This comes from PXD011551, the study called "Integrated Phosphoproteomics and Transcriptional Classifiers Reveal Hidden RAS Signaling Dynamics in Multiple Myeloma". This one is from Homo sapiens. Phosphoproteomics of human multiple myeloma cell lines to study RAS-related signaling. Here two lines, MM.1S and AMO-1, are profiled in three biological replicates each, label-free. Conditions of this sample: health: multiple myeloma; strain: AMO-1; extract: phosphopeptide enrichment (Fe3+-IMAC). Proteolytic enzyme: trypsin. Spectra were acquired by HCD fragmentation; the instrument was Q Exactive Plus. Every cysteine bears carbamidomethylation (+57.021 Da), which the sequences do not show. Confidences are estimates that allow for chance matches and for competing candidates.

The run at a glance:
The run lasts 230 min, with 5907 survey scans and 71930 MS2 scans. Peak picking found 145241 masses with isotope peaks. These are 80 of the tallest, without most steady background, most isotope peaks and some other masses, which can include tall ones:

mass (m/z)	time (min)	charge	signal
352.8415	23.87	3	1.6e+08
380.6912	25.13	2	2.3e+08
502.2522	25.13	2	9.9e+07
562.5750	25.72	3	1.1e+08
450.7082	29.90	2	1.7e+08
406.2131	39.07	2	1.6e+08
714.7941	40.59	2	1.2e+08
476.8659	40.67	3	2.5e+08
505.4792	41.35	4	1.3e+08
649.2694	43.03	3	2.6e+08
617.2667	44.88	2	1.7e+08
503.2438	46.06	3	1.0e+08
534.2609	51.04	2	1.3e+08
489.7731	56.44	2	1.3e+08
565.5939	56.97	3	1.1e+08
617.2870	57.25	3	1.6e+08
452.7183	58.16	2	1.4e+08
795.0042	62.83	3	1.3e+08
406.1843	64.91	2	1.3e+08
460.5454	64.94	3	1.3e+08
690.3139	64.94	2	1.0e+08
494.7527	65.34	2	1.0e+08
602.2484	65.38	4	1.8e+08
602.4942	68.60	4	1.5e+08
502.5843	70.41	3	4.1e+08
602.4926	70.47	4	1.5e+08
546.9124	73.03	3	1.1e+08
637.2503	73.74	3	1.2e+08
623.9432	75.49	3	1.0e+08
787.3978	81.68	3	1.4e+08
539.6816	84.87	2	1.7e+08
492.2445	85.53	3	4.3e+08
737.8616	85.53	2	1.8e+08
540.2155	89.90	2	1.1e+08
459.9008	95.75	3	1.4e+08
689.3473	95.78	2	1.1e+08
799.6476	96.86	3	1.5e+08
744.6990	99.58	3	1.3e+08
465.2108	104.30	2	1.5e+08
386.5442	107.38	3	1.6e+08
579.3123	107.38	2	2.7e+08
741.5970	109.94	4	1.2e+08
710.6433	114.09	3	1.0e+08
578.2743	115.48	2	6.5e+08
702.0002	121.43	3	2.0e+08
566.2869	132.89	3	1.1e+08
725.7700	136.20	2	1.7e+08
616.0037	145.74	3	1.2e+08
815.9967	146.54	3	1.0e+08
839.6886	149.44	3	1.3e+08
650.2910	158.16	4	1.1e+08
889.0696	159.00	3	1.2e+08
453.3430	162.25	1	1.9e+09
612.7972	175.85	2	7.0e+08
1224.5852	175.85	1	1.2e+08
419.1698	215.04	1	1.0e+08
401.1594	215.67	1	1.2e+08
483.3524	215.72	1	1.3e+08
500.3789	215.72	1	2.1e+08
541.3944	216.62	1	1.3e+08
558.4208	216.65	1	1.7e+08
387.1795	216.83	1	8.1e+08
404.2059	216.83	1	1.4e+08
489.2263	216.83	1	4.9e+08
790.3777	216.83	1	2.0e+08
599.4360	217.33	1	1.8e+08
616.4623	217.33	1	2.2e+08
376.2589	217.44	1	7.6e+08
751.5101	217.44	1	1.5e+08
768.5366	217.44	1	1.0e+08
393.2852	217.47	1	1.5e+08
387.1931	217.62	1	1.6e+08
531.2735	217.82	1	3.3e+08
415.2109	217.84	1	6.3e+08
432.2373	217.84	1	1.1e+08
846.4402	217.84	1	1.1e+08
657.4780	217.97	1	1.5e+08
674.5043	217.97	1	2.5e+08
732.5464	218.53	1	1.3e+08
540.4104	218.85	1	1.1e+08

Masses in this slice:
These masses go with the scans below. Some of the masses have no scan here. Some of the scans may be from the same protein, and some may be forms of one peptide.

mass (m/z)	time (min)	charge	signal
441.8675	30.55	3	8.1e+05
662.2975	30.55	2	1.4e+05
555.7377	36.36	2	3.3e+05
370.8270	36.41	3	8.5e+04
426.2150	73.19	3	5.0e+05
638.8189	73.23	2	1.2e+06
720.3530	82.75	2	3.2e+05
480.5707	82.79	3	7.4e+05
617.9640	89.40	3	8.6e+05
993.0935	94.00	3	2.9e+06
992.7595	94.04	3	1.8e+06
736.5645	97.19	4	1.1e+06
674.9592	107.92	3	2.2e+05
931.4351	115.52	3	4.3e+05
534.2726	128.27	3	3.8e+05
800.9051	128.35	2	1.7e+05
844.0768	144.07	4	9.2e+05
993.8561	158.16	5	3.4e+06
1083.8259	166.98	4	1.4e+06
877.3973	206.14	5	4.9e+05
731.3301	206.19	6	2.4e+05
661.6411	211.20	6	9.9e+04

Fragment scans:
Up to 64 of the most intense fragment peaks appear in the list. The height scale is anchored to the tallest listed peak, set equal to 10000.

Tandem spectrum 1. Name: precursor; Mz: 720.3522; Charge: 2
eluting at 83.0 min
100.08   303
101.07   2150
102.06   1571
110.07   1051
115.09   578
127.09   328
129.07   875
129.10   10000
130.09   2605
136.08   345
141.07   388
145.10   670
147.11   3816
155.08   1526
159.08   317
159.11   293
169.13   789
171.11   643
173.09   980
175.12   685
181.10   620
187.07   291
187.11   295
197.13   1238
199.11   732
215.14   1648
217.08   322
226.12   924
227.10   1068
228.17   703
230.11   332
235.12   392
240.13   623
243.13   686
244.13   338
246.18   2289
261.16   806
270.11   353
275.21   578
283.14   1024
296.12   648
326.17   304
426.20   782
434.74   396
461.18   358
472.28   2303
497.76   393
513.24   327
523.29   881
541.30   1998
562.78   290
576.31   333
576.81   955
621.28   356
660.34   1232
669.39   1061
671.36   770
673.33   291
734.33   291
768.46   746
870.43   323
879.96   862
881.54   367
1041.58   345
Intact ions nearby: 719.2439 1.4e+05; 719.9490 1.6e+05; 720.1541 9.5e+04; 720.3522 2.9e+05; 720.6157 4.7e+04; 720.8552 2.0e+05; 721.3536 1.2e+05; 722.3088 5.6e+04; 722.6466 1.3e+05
Call: ATQCLVKS(ph)PEVK
Confidence: high, 99%
Runners-up: none in contention
Source protein: WD repeat-containing protein 62 (WDR62, O43379)
Fragment annotation:
m/z 101.07: imm Q
m/z 102.06: imm E
m/z 129.10: y1-H2O
m/z 130.09: y1-NH3
m/z 145.10: a2
m/z 147.11: y1
m/z 155.08: b2-H2O
m/z 173.09: b2
m/z 228.17: y2-H2O
m/z 246.18: y2
m/z 283.14: b3-H2O
m/z 326.17: int. PEV
m/z 461.18: b4
m/z 472.28: y4
m/z 541.30: y5-H3PO4
m/z 669.39: y6-H3PO4
m/z 671.36: precursor-H3PO4++
m/z 673.33: b6
m/z 768.46: y7-H3PO4
m/z 881.54: y8-H3PO4
m/z 1041.58: y9-H3PO4

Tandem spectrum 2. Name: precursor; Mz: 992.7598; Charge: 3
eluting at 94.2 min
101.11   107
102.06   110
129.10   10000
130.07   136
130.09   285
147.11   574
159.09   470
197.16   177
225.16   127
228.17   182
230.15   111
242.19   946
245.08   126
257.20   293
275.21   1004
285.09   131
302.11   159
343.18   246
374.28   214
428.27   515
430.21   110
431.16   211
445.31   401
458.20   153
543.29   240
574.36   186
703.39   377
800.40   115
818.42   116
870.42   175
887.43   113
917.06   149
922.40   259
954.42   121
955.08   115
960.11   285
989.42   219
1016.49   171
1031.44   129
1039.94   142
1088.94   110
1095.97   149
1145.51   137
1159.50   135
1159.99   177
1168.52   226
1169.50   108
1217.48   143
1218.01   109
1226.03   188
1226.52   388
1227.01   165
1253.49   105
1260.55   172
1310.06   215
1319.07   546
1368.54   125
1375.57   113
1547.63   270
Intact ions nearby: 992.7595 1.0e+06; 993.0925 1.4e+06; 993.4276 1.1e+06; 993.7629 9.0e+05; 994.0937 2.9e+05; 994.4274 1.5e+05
Call: unknown

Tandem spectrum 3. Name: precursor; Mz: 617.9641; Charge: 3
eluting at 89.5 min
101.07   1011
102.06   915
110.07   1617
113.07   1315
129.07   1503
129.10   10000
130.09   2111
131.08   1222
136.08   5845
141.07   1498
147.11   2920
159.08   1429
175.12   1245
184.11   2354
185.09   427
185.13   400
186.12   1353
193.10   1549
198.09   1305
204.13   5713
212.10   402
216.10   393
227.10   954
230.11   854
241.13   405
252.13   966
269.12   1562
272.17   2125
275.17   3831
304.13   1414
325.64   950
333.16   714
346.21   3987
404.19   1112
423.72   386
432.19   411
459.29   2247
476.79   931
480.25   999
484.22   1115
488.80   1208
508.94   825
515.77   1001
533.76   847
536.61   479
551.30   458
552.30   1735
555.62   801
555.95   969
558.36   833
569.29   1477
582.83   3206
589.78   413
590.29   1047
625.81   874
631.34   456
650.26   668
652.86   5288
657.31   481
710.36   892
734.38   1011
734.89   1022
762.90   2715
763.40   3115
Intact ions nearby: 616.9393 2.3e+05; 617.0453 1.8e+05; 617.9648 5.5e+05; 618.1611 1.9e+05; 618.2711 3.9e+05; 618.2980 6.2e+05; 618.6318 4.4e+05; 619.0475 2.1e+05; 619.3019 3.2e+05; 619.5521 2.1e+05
Call: AGTGYAS(ph)PDRTHVLAAGK
Confidence: high, 99%
Runners-up: none in contention
Source protein: WD repeat-containing protein 62 (WDR62, O43379)
Fragment annotation:
m/z 101.07: a2
m/z 110.07: imm H
m/z 129.07: b2
m/z 129.10: y1-H2O
m/z 130.09: y1-NH3
m/z 131.08: int. GT-CO
m/z 136.08: imm Y
m/z 141.07: int. GT-H2O
m/z 147.11: y1
m/z 159.08: int. GT
m/z 185.13: int. LA
m/z 186.12: y2-H2O
m/z 198.09: int. GTG-H2O
m/z 204.13: y2
m/z 212.10: b3-H2O
m/z 216.10: int. GTG
m/z 230.11: b3
m/z 269.12: b4-H2O
m/z 275.17: y3
m/z 346.21: y4
m/z 432.19: b5-H2O
m/z 459.29: y5
m/z 476.79: y9++
m/z 558.36: y6
m/z 582.83: y11++
m/z 652.86: y13-H3PO4++
m/z 734.38: y14-H3PO4++
m/z 734.89: y14-H3PO4++ 13C
m/z 762.90: y15-H3PO4++
m/z 763.40: y15-H3PO4++ 13C

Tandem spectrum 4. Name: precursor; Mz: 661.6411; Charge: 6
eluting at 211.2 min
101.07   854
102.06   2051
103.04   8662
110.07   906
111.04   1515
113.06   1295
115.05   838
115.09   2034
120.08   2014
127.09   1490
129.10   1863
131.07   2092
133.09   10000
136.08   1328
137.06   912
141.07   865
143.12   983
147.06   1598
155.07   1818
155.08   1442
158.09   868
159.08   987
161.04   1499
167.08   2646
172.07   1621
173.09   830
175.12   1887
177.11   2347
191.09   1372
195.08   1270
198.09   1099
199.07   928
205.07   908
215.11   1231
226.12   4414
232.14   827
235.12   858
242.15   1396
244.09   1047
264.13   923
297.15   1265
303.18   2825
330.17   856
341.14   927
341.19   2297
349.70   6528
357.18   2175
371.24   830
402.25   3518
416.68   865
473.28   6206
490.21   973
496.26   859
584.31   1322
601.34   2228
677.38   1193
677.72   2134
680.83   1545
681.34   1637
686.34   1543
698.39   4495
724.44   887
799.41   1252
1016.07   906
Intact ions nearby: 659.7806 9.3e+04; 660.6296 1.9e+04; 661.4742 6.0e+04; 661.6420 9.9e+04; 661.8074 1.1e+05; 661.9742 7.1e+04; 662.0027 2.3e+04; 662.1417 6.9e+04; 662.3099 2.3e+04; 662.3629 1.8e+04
Call: LQDISELLATGAGLS(ph)ESEAEPDGDHNIT(ph)ELPQAVAGR isolated at M+1
Confidence: very low, 25%
Runners-up: LQDISELLATGAGLSES(ph)EAEPDGDHNIT(ph)ELPQAVAGR isolated at M+1 (very low, 20%); LQDISELLAT(ph)GAGLSESEAEPDGDHNIT(ph)ELPQAVAGR isolated at M+1 (very low, 20%); LQDISELLATGAGLS(ph)ES(ph)EAEPDGDHNITELPQAVAGR isolated at M+1 (very low, 10%)
Positional isomers that this scan does not fully resolve.
Source protein: Suppressor of SWI4 1 homolog (PPAN, Q9NQ55), if the peptide is right
Fragment annotation (first sequence):
m/z 101.07: imm Q
m/z 102.06: imm E
m/z 110.07: imm H
m/z 158.09: y1-NH3
m/z 175.12: y1
m/z 215.11: y2-NH3
m/z 232.14: y2
m/z 242.15: b2
m/z 297.15: int. PQA
m/z 303.18: y3
m/z 330.17: int. ISE
m/z 341.19: y7-NH3++
m/z 349.70: y7++
m/z 357.18: b3
m/z 402.25: y4
m/z 473.28: y5
m/z 584.31: y6-NH3
m/z 601.34: y6
m/z 686.34: b6
m/z 698.39: y7
m/z 799.41: b7

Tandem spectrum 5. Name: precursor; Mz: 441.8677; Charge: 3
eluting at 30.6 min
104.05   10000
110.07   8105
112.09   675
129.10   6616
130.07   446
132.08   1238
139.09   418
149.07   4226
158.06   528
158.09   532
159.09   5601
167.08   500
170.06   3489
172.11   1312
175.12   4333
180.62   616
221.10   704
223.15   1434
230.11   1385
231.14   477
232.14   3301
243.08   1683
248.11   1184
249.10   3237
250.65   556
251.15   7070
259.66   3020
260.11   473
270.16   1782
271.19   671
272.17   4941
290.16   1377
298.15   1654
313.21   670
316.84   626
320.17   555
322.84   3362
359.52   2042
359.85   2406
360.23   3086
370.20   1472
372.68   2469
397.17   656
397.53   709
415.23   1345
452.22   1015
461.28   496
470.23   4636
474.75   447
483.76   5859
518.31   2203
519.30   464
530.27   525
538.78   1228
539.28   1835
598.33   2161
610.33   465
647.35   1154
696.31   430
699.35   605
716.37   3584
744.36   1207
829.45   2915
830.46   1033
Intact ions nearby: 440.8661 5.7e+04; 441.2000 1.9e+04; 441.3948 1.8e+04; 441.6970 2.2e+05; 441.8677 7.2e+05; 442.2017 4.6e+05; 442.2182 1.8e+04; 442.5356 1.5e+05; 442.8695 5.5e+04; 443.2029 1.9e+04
Call: MQHLS(ph)EGTKGR
Confidence: high, 99%
Runners-up: none in contention
Source protein: Acyl-CoA-binding domain-containing protein 5 (ACBD5, Q5T8D3)
Fragment annotation:
m/z 104.05: imm M
m/z 110.07: imm H
m/z 112.09: imm R-NH3
m/z 158.09: y1-NH3
m/z 172.11: y3-NH3++
m/z 175.12: y1
m/z 180.62: y3++
m/z 223.15: int. HL-CO
m/z 231.14: y4++
m/z 232.14: y2
m/z 243.08: b2-NH3
m/z 250.65: y5-H2O++
m/z 251.15: int. HL
m/z 259.66: y5++
m/z 260.11: b2
m/z 360.23: y3
m/z 397.17: b3
m/z 415.23: y8-H3PO4++
m/z 461.28: y4
m/z 483.76: y9-H3PO4++
m/z 518.31: y5
m/z 647.35: y6
m/z 716.37: y7-H3PO4
m/z 829.45: y8-H3PO4

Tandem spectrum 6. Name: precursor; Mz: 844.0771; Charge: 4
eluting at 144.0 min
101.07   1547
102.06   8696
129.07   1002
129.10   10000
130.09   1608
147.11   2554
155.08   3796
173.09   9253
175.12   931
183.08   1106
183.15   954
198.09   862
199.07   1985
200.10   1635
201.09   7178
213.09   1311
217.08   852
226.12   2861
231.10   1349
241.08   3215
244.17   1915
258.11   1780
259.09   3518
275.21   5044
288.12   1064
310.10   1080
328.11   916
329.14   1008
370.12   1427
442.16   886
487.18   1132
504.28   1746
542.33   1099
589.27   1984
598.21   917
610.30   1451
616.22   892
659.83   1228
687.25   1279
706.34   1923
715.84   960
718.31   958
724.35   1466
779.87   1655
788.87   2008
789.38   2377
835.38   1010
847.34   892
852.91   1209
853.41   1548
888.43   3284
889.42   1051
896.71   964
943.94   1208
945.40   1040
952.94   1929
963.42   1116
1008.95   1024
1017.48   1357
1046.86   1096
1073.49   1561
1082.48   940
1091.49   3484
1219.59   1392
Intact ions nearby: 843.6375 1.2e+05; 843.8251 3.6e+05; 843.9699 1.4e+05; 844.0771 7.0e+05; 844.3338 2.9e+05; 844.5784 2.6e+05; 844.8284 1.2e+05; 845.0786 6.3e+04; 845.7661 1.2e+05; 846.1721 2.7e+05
Call: AESSDS(ph)GAES(ph)EEEEAQEEVKGAEQSDNDKK isolated at M+1
Confidence: low, 50%
Runners-up: AESS(ph)DSGAES(ph)EEEEAQEEVKGAEQSDNDKK isolated at M+1 (low, 40%)
Positional isomers that this scan does not fully resolve.
Source protein: Acyl-CoA-binding domain-containing protein 5 (ACBD5, Q5T8D3)
Fragment annotation (first sequence):
m/z 101.07: imm Q
m/z 102.06: imm E
m/z 129.07: int. GA
m/z 129.10: y1-H2O
m/z 130.09: y1-NH3
m/z 147.11: y1
m/z 173.09: a2
m/z 183.08: b2-H2O
m/z 199.07: int. ES-H2O
m/z 200.10: int. AQ
m/z 201.09: b2
m/z 217.08: int. ES
m/z 231.10: int. EE-CO
m/z 241.08: int. EE-H2O
m/z 258.11: int. QE
m/z 259.09: int. EE
m/z 275.21: y2
m/z 288.12: b3
m/z 329.14: int. EAQ
m/z 504.28: y4
m/z 610.30: y11++
m/z 616.22: b7-H3PO4
m/z 659.83: y12++
m/z 687.25: b8-H3PO4
m/z 706.34: y6
m/z 715.84: y13-NH3++
m/z 724.35: y13++
m/z 779.87: y14-H2O++
m/z 788.87: y14++
m/z 789.38: y14++ 13C
m/z 852.91: y15++
m/z 853.41: y15++ 13C
m/z 888.43: y16++
m/z 943.94: y17-H2O++
m/z 952.94: y17++
m/z 963.42: y8
m/z 1008.95: y18-NH3++
m/z 1017.48: y18++
m/z 1073.49: y10-H2O
m/z 1091.49: y10
m/z 1219.59: y11

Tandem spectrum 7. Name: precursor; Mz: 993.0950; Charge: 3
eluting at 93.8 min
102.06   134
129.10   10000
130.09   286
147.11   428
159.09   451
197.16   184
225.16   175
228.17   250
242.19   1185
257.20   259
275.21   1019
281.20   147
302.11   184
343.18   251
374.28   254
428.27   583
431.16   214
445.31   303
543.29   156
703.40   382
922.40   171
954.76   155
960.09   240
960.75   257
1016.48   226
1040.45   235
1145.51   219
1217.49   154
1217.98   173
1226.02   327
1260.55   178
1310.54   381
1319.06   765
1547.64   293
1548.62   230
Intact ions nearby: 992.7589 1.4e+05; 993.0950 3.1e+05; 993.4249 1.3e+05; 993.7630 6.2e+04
Call: none found

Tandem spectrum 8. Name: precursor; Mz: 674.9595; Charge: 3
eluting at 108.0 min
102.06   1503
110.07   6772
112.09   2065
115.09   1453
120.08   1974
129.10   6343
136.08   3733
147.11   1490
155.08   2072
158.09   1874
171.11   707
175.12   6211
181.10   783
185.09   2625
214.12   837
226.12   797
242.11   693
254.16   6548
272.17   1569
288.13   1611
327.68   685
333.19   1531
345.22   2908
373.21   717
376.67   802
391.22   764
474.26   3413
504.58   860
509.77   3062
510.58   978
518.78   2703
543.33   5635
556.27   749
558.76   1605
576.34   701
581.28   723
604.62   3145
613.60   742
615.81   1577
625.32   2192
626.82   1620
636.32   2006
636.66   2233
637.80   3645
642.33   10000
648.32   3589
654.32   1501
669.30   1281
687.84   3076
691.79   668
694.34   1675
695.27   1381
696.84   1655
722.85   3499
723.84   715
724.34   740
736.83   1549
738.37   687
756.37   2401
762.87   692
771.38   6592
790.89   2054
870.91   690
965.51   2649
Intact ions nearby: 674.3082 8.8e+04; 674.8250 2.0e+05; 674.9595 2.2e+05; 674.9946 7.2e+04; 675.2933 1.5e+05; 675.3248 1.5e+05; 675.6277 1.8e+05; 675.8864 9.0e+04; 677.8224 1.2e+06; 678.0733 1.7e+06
Call: (ac)-AAGGDHGSPDSYRS(ph)PLASR
Confidence: fairly high, 85%
Runners-up: (ac)-AAGGDHGSPDS(ph)YRSPLASR (very low, 10%)
Positional isomers that this scan does not fully resolve.
Source protein: Adenylosuccinate lyase (ADSL, P30566)
Fragment annotation (first sequence):
m/z 110.07: imm H
m/z 112.09: imm R-NH3
m/z 136.08: imm Y
m/z 158.09: y1-NH3
m/z 175.12: y1
m/z 185.09: b2
m/z 214.12: a3
m/z 242.11: b3
m/z 272.17: y5++
m/z 333.19: y3
m/z 509.77: y9-H3PO4++
m/z 543.33: y5
m/z 558.76: y9++
m/z 613.60: y17+++
m/z 615.81: y11-H3PO4++
m/z 687.84: y13-H3PO4++
m/z 691.79: b14-H3PO4++
m/z 695.27: b8
m/z 736.83: y13++
m/z 756.37: y14-H3PO4++
m/z 870.91: y17-H3PO4++

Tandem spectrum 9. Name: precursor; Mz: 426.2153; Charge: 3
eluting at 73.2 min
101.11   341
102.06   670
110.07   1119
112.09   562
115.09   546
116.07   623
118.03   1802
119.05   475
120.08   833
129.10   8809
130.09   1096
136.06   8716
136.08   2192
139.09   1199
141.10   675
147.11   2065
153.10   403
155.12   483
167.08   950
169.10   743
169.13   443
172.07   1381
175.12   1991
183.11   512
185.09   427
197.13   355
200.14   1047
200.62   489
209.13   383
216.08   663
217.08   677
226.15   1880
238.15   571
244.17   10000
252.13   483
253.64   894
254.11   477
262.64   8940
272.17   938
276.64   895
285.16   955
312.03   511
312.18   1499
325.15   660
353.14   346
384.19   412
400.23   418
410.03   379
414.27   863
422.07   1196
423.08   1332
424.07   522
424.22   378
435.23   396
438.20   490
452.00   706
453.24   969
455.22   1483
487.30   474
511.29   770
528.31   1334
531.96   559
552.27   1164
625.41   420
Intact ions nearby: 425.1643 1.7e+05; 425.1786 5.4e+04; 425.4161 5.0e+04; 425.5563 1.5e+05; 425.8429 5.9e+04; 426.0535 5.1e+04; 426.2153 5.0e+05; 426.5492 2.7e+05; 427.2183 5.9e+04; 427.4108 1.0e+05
Call: AKADS(ph)PVNGLPK
Confidence: high, 99%
Runners-up: none in contention
Source protein: Cyclin-L2 (CCNL2, Q96S94)
Fragment annotation:
m/z 101.11: imm K
m/z 129.10: y1-H2O
m/z 130.09: y1-NH3
m/z 147.11: y1
m/z 183.11: b2-NH3
m/z 185.09: b4-NH3++
m/z 200.14: b2
m/z 226.15: y2-H2O
m/z 244.17: y2
m/z 276.64: b6-H3PO4++
m/z 285.16: int. NGL
m/z 414.27: y4
m/z 455.22: b5-H3PO4
m/z 511.29: y5-NH3
m/z 528.31: y5
m/z 552.27: b6-H3PO4

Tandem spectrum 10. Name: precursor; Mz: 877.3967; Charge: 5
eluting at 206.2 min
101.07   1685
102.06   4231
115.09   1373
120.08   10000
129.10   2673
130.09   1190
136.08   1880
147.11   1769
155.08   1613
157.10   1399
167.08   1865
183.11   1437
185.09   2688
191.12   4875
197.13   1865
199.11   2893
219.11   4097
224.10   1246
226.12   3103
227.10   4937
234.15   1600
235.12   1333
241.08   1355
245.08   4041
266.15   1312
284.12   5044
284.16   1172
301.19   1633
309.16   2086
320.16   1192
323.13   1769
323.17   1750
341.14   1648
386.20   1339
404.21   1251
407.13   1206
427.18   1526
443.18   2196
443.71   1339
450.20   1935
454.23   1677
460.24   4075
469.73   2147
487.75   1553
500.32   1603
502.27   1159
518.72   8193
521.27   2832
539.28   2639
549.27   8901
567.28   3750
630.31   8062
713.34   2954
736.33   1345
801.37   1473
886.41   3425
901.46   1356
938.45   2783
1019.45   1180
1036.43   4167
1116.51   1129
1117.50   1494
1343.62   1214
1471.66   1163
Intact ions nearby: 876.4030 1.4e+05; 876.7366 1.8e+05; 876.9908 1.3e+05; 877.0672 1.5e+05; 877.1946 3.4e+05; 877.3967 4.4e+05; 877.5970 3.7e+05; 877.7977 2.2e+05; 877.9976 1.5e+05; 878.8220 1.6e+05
Call: FATSLPHFPGCAGPTEDELSLPEGPS(ph)VPSSSLPQT(ph)PEQEK isolated at M+2
Confidence: very low, 20%
Runners-up: FATSLPHFPGCAGPTEDELS(ph)LPEGPSVPSSSLPQT(ph)PEQEK isolated at M+2 (very low, 15%); FATSLPHFPGCAGPTEDELSLPEGPSVPS(ph)SSLPQT(ph)PEQEK isolated at M+2 (very low, 10%); FATSLPHFPGCAGPT(ph)EDELSLPEGPSVPSSSLPQT(ph)PEQEK isolated at M+2 (very low, 5%)
Positional isomers that this scan does not fully resolve.
Source protein: WD repeat-containing protein 62 (WDR62, O43379), if the peptide is right
Fragment annotation (first sequence):
m/z 101.07: imm Q
m/z 102.06: imm E
m/z 120.08: imm F
m/z 129.10: y1-H2O
m/z 130.09: y1-NH3
m/z 147.11: y1
m/z 191.12: a2
m/z 219.11: b2
m/z 226.12: int. AGP
m/z 266.15: int. VPS-H2O
m/z 284.12: int. PEG
m/z 284.16: int. VPS
m/z 320.16: b3
m/z 386.20: y3-H2O
m/z 404.21: y3
m/z 407.13: int. PQT(ph)
m/z 443.18: int. PTED
m/z 469.73: y8-H3PO4++
m/z 502.27: b5-H2O
m/z 518.72: y8++
m/z 630.31: y5
m/z 713.34: y6-H3PO4
m/z 901.46: b8
m/z 938.45: y8-H3PO4
m/z 1036.43: y8
m/z 1343.62: b13

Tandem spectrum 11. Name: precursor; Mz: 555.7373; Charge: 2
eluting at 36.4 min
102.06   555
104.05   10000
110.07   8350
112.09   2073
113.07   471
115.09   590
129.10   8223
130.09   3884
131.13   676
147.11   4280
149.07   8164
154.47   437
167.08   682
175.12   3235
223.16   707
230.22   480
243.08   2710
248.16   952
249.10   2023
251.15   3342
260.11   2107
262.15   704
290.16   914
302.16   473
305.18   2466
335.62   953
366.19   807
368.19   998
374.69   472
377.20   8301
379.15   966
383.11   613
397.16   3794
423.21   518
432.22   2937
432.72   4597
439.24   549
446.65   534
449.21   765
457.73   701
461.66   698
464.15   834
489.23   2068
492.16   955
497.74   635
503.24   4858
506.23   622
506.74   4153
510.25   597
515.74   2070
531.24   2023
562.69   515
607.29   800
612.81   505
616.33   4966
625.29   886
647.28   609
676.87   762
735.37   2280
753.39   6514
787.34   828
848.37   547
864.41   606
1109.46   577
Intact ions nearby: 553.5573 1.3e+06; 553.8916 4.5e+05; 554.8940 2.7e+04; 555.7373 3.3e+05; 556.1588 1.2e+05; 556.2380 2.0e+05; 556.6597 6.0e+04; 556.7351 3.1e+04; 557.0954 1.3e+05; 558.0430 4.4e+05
Compared with scan 5, this peptide measures about 213.12 Da lighter. The peaks in common include scan 5's b2 and b3. Moved by the same mass: that scan's y3 to 147.11 (y1 here), y4 to 248.16 (y2 here), y5 to 305.18 (y3 here).
Call: MQHLS(ph)EGTK
Confidence: fairly high, 95%
Runners-up: none in contention
Source protein: Acyl-CoA-binding domain-containing protein 5 (ACBD5, Q5T8D3)
Fragment annotation:
m/z 102.06: imm E
m/z 104.05: imm M
m/z 110.07: imm H
m/z 129.10: y1-H2O
m/z 130.09: y1-NH3
m/z 147.11: y1
m/z 223.16: int. HL-CO
m/z 243.08: b2-NH3
m/z 248.16: y2
m/z 251.15: int. HL
m/z 260.11: b2
m/z 305.18: y3
m/z 377.20: y7-H3PO4++
m/z 379.15: b3-H2O
m/z 397.16: b3
m/z 503.24: y5-H3PO4
m/z 506.74: precursor-H3PO4++
m/z 510.25: b4
m/z 616.33: y6-H3PO4
m/z 753.39: y7-H3PO4

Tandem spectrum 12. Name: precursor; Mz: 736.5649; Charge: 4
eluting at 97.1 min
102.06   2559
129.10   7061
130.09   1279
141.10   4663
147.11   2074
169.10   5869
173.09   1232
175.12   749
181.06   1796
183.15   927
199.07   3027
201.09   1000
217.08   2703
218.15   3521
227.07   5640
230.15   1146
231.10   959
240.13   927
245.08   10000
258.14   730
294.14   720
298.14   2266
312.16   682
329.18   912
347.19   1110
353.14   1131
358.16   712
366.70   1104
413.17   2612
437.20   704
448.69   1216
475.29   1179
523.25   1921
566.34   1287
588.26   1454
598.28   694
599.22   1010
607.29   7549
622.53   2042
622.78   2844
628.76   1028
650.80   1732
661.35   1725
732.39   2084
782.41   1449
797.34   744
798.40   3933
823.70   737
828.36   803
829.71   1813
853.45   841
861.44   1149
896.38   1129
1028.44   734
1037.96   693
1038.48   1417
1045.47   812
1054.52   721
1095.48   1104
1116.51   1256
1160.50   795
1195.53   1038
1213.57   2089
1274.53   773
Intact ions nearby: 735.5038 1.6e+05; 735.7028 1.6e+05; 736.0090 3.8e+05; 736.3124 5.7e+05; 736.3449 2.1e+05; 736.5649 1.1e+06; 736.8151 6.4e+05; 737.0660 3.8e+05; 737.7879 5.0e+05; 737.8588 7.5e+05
Call: EDLPAEN(deam)GETKTEESPAS(ph)DEAGEKEAK isolated at M+1
Confidence: fairly high, 90%
Runners-up: none in contention
Source protein: Non-histone chromosomal protein HMG-14 (HMGN1, P05114)
Fragment annotation:
m/z 102.06: a1
m/z 129.10: y1-H2O
m/z 130.09: y1-NH3
m/z 141.10: int. PA-CO
m/z 147.11: y1
m/z 169.10: int. PA
m/z 173.09: int. AE-CO
m/z 201.09: int. AE
m/z 217.08: a2
m/z 218.15: y2
m/z 227.07: b2-H2O
m/z 230.15: int. TK
m/z 231.10: int. ET
m/z 240.13: int. EK-H2O
m/z 245.08: b2
m/z 258.14: int. EK
m/z 298.14: int. PAE
m/z 329.18: y3-H2O
m/z 347.19: y3
m/z 358.16: b3
m/z 366.70: y7++
m/z 413.17: int. PAEN(deam)
m/z 437.20: b4-H2O
m/z 475.29: y4
m/z 523.25: y10-H3PO4++
m/z 607.29: y12-H3PO4++
m/z 650.80: y13-H3PO4++
m/z 661.35: y6
m/z 732.39: y7
m/z 861.44: y8
m/z 1045.47: y10-H3PO4
m/z 1095.48: y21-H3PO4++
m/z 1116.51: y11-H3PO4
m/z 1195.53: y23-H3PO4++
m/z 1213.57: y12-H3PO4

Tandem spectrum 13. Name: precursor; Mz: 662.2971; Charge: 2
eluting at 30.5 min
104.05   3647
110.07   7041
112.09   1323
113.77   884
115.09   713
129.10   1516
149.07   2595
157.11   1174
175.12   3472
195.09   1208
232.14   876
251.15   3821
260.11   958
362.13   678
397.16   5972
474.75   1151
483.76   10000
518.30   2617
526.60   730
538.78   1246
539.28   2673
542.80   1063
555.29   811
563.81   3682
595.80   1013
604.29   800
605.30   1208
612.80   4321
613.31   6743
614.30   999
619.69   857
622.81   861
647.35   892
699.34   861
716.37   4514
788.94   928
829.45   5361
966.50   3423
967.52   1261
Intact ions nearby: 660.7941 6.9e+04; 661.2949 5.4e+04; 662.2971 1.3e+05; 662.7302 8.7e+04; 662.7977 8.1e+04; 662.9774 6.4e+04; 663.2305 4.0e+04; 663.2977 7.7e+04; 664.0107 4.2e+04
The same neutral mass as scan 5, in a different charge state and at about the same time. The peaks in common include that scan's b2, b3, y1, y2, y5 and y6.
Call: MQHLS(ph)EGTKGR
Confidence: high, 99%
Runners-up: none in contention
Source protein: Acyl-CoA-binding domain-containing protein 5 (ACBD5, Q5T8D3)
Fragment annotation:
m/z 104.05: imm M
m/z 110.07: imm H
m/z 112.09: imm R-NH3
m/z 157.11: y1-H2O
m/z 175.12: y1
m/z 232.14: y2
m/z 251.15: int. HL
m/z 260.11: b2
m/z 397.16: b3
m/z 483.76: y9-H3PO4++
m/z 518.30: y5
m/z 613.31: precursor-H3PO4++
m/z 647.35: y6
m/z 716.37: y7-H3PO4
m/z 829.45: y8-H3PO4

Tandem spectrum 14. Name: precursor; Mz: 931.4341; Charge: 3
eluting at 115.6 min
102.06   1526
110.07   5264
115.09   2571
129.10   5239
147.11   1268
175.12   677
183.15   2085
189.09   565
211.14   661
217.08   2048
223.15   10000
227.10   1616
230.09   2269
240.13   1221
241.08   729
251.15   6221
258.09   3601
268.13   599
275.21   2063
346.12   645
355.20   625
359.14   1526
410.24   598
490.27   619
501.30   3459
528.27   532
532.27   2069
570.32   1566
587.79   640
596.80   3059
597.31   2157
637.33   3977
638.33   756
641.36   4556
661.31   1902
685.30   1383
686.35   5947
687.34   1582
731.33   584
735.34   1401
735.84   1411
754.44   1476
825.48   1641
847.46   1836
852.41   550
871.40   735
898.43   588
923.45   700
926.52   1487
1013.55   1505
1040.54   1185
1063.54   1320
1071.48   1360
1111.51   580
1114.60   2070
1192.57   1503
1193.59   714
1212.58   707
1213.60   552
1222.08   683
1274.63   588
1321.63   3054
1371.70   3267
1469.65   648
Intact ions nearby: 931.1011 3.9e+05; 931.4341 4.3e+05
Call: no reliable match

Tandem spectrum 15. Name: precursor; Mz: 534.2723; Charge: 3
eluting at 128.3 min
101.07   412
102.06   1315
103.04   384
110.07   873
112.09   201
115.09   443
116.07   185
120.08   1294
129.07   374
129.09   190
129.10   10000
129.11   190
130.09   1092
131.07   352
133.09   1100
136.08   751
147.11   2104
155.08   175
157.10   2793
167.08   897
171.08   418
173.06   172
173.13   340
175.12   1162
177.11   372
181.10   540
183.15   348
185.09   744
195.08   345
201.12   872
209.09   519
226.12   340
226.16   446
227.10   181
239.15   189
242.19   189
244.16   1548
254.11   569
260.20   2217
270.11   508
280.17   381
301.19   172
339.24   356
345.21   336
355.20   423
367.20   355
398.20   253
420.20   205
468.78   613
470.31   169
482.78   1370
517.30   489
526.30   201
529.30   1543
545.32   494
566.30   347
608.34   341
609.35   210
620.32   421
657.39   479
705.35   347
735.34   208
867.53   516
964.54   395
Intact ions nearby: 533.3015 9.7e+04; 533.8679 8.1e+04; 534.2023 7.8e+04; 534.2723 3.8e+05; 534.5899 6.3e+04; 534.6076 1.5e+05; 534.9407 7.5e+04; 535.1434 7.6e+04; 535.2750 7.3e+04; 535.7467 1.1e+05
Call: GVEPSPS(ph)PIKPGDIK
Confidence: fairly high, 95%
Runners-up: none in contention
Source protein: Ubiquitin recognition factor in ER-associated degradation protein 1 (UFD1, Q92890)
Fragment annotation:
m/z 102.06: imm E
m/z 129.10: a2
m/z 130.09: y1-NH3
m/z 147.11: y1
m/z 155.08: int. PG
m/z 157.10: b2
m/z 167.08: int. PS-H2O
m/z 173.06: int. GD
m/z 185.09: int. PS
m/z 209.09: int. EP-H2O
m/z 226.16: int. KP
m/z 227.10: int. EP
m/z 242.19: y2-H2O
m/z 260.20: y2
m/z 270.11: int. PGD
m/z 339.24: int. PIK
m/z 398.20: int. KPGD
m/z 517.30: y10-H3PO4++
m/z 529.30: y5
m/z 566.30: y10++
m/z 608.34: int. PIKPGD
m/z 609.35: y12-H3PO4++
m/z 657.39: y6
m/z 867.53: y8

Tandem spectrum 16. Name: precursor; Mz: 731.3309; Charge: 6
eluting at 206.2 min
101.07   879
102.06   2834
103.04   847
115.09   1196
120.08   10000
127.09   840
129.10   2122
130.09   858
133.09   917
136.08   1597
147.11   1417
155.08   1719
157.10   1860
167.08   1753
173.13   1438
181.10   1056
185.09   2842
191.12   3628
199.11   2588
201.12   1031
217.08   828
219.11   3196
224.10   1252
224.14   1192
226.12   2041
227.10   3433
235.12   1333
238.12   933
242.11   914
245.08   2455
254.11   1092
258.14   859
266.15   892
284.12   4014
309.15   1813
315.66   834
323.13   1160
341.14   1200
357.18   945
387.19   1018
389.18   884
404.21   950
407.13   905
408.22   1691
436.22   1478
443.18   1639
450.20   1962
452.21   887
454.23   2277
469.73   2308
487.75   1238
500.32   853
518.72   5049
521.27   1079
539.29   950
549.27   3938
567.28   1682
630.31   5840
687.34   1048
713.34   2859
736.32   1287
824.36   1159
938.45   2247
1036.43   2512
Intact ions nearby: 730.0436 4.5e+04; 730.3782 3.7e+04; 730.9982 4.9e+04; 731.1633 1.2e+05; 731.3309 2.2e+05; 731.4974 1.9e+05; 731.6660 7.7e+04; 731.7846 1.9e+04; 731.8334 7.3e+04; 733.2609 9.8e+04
Call: FATS(ph)LPHFPGCAGPTEDELSLPEGPSVPSSSLPQT(ph)PEQEK isolated at M+2
Confidence: very low, 20%
Runners-up: FATSLPHFPGCAGPTEDELSLPEGPS(ph)VPSSSLPQT(ph)PEQEK isolated at M+2 (very low, 10%); FAT(ph)SLPHFPGCAGPTEDELSLPEGPSVPSSSLPQT(ph)PEQEK isolated at M+2 (very low, 10%); FATSLPHFPGCAGPTEDELS(ph)LPEGPSVPSSSLPQT(ph)PEQEK isolated at M+2 (very low, 5%)
Positional isomers that this scan does not fully resolve.
Source protein: WD repeat-containing protein 62 (WDR62, O43379), if the peptide is right
Fragment annotation (first sequence):
m/z 101.07: imm Q
m/z 102.06: imm E
m/z 120.08: imm F
m/z 129.10: y1-H2O
m/z 130.09: y1-NH3
m/z 147.11: y1
m/z 191.12: a2
m/z 219.11: b2
m/z 224.10: int. GPS-H2O
m/z 226.12: int. AGP
m/z 242.11: int. GPS
m/z 258.14: y2-H2O
m/z 284.12: int. PEG
m/z 315.66: y5++
m/z 357.18: y6-H3PO4++
m/z 387.19: y3-NH3
m/z 389.18: b4-H3PO4
m/z 404.21: y3
m/z 407.13: int. PQT(ph)
m/z 443.18: int. PTED
m/z 469.73: y8-H3PO4++
m/z 518.72: y8++
m/z 567.28: int. PEGPSV
m/z 630.31: y5
m/z 713.34: y6-H3PO4
m/z 938.45: y8-H3PO4
m/z 1036.43: y8

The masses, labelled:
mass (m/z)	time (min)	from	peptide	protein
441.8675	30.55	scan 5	MQHLS(ph)EGTKGR	ACBD5
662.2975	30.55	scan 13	MQHLS(ph)EGTKGR	ACBD5
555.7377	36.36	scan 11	MQHLS(ph)EGTK	ACBD5
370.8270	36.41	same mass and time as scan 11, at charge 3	MQHLS(ph)EGTK	ACBD5
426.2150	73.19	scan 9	AKADS(ph)PVNGLPK	CCNL2
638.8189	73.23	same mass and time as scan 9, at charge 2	AKADS(ph)PVNGLPK	CCNL2
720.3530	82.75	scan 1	ATQCLVKS(ph)PEVK	WDR62
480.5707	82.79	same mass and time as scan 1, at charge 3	ATQCLVKS(ph)PEVK	WDR62
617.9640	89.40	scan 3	AGTGYAS(ph)PDRTHVLAAGK	WDR62
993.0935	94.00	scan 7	unlabelled	-
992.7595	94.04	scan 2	unlabelled	-
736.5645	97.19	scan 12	EDLPAEN(deam)GETKTEESPAS(ph)DEAGEKEAK isolated at M+1	HMGN1
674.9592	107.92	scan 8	(ac)-AAGGDHGSPDSYRS(ph)PLASR (site uncertain)	ADSL
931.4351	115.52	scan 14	unlabelled	-
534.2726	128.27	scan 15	GVEPSPS(ph)PIKPGDIK	UFD1
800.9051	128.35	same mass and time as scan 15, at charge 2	GVEPSPS(ph)PIKPGDIK	UFD1
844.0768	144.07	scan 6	AESSDS(ph)GAES(ph)EEEEAQEEVKGAEQSDNDKK isolated at M+1 (site uncertain)	ACBD5
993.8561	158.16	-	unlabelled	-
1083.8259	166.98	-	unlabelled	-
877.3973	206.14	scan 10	FATSLPHFPGCAGPTEDELSLPEGPS(ph)VPSSSLPQT(ph)PEQEK isolated at M+2 (only a guess)	WDR62, if the peptide is right
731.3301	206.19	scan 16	FATS(ph)LPHFPGCAGPTEDELSLPEGPSVPSSSLPQT(ph)PEQEK isolated at M+2 (only a guess)	WDR62, if the peptide is right
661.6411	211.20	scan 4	LQDISELLATGAGLS(ph)ESEAEPDGDHNIT(ph)ELPQAVAGR isolated at M+1 (only a guess)	PPAN, if the peptide is right

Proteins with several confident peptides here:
- Scans 1 and 3: 2 peptides of WD repeat-containing protein 62 (WDR62, O43379). These scans cover residues 1116-1127 and 1138-1155 of its 1518 residues. Scans 10 and 16 may belong here too.
- Scans 5, 6, 11 and 13: 3 peptides of Acyl-CoA-binding domain-containing protein 5 (ACBD5, Q5T8D3). These scans cover residues 191-220 and 414-424 of its 534 residues.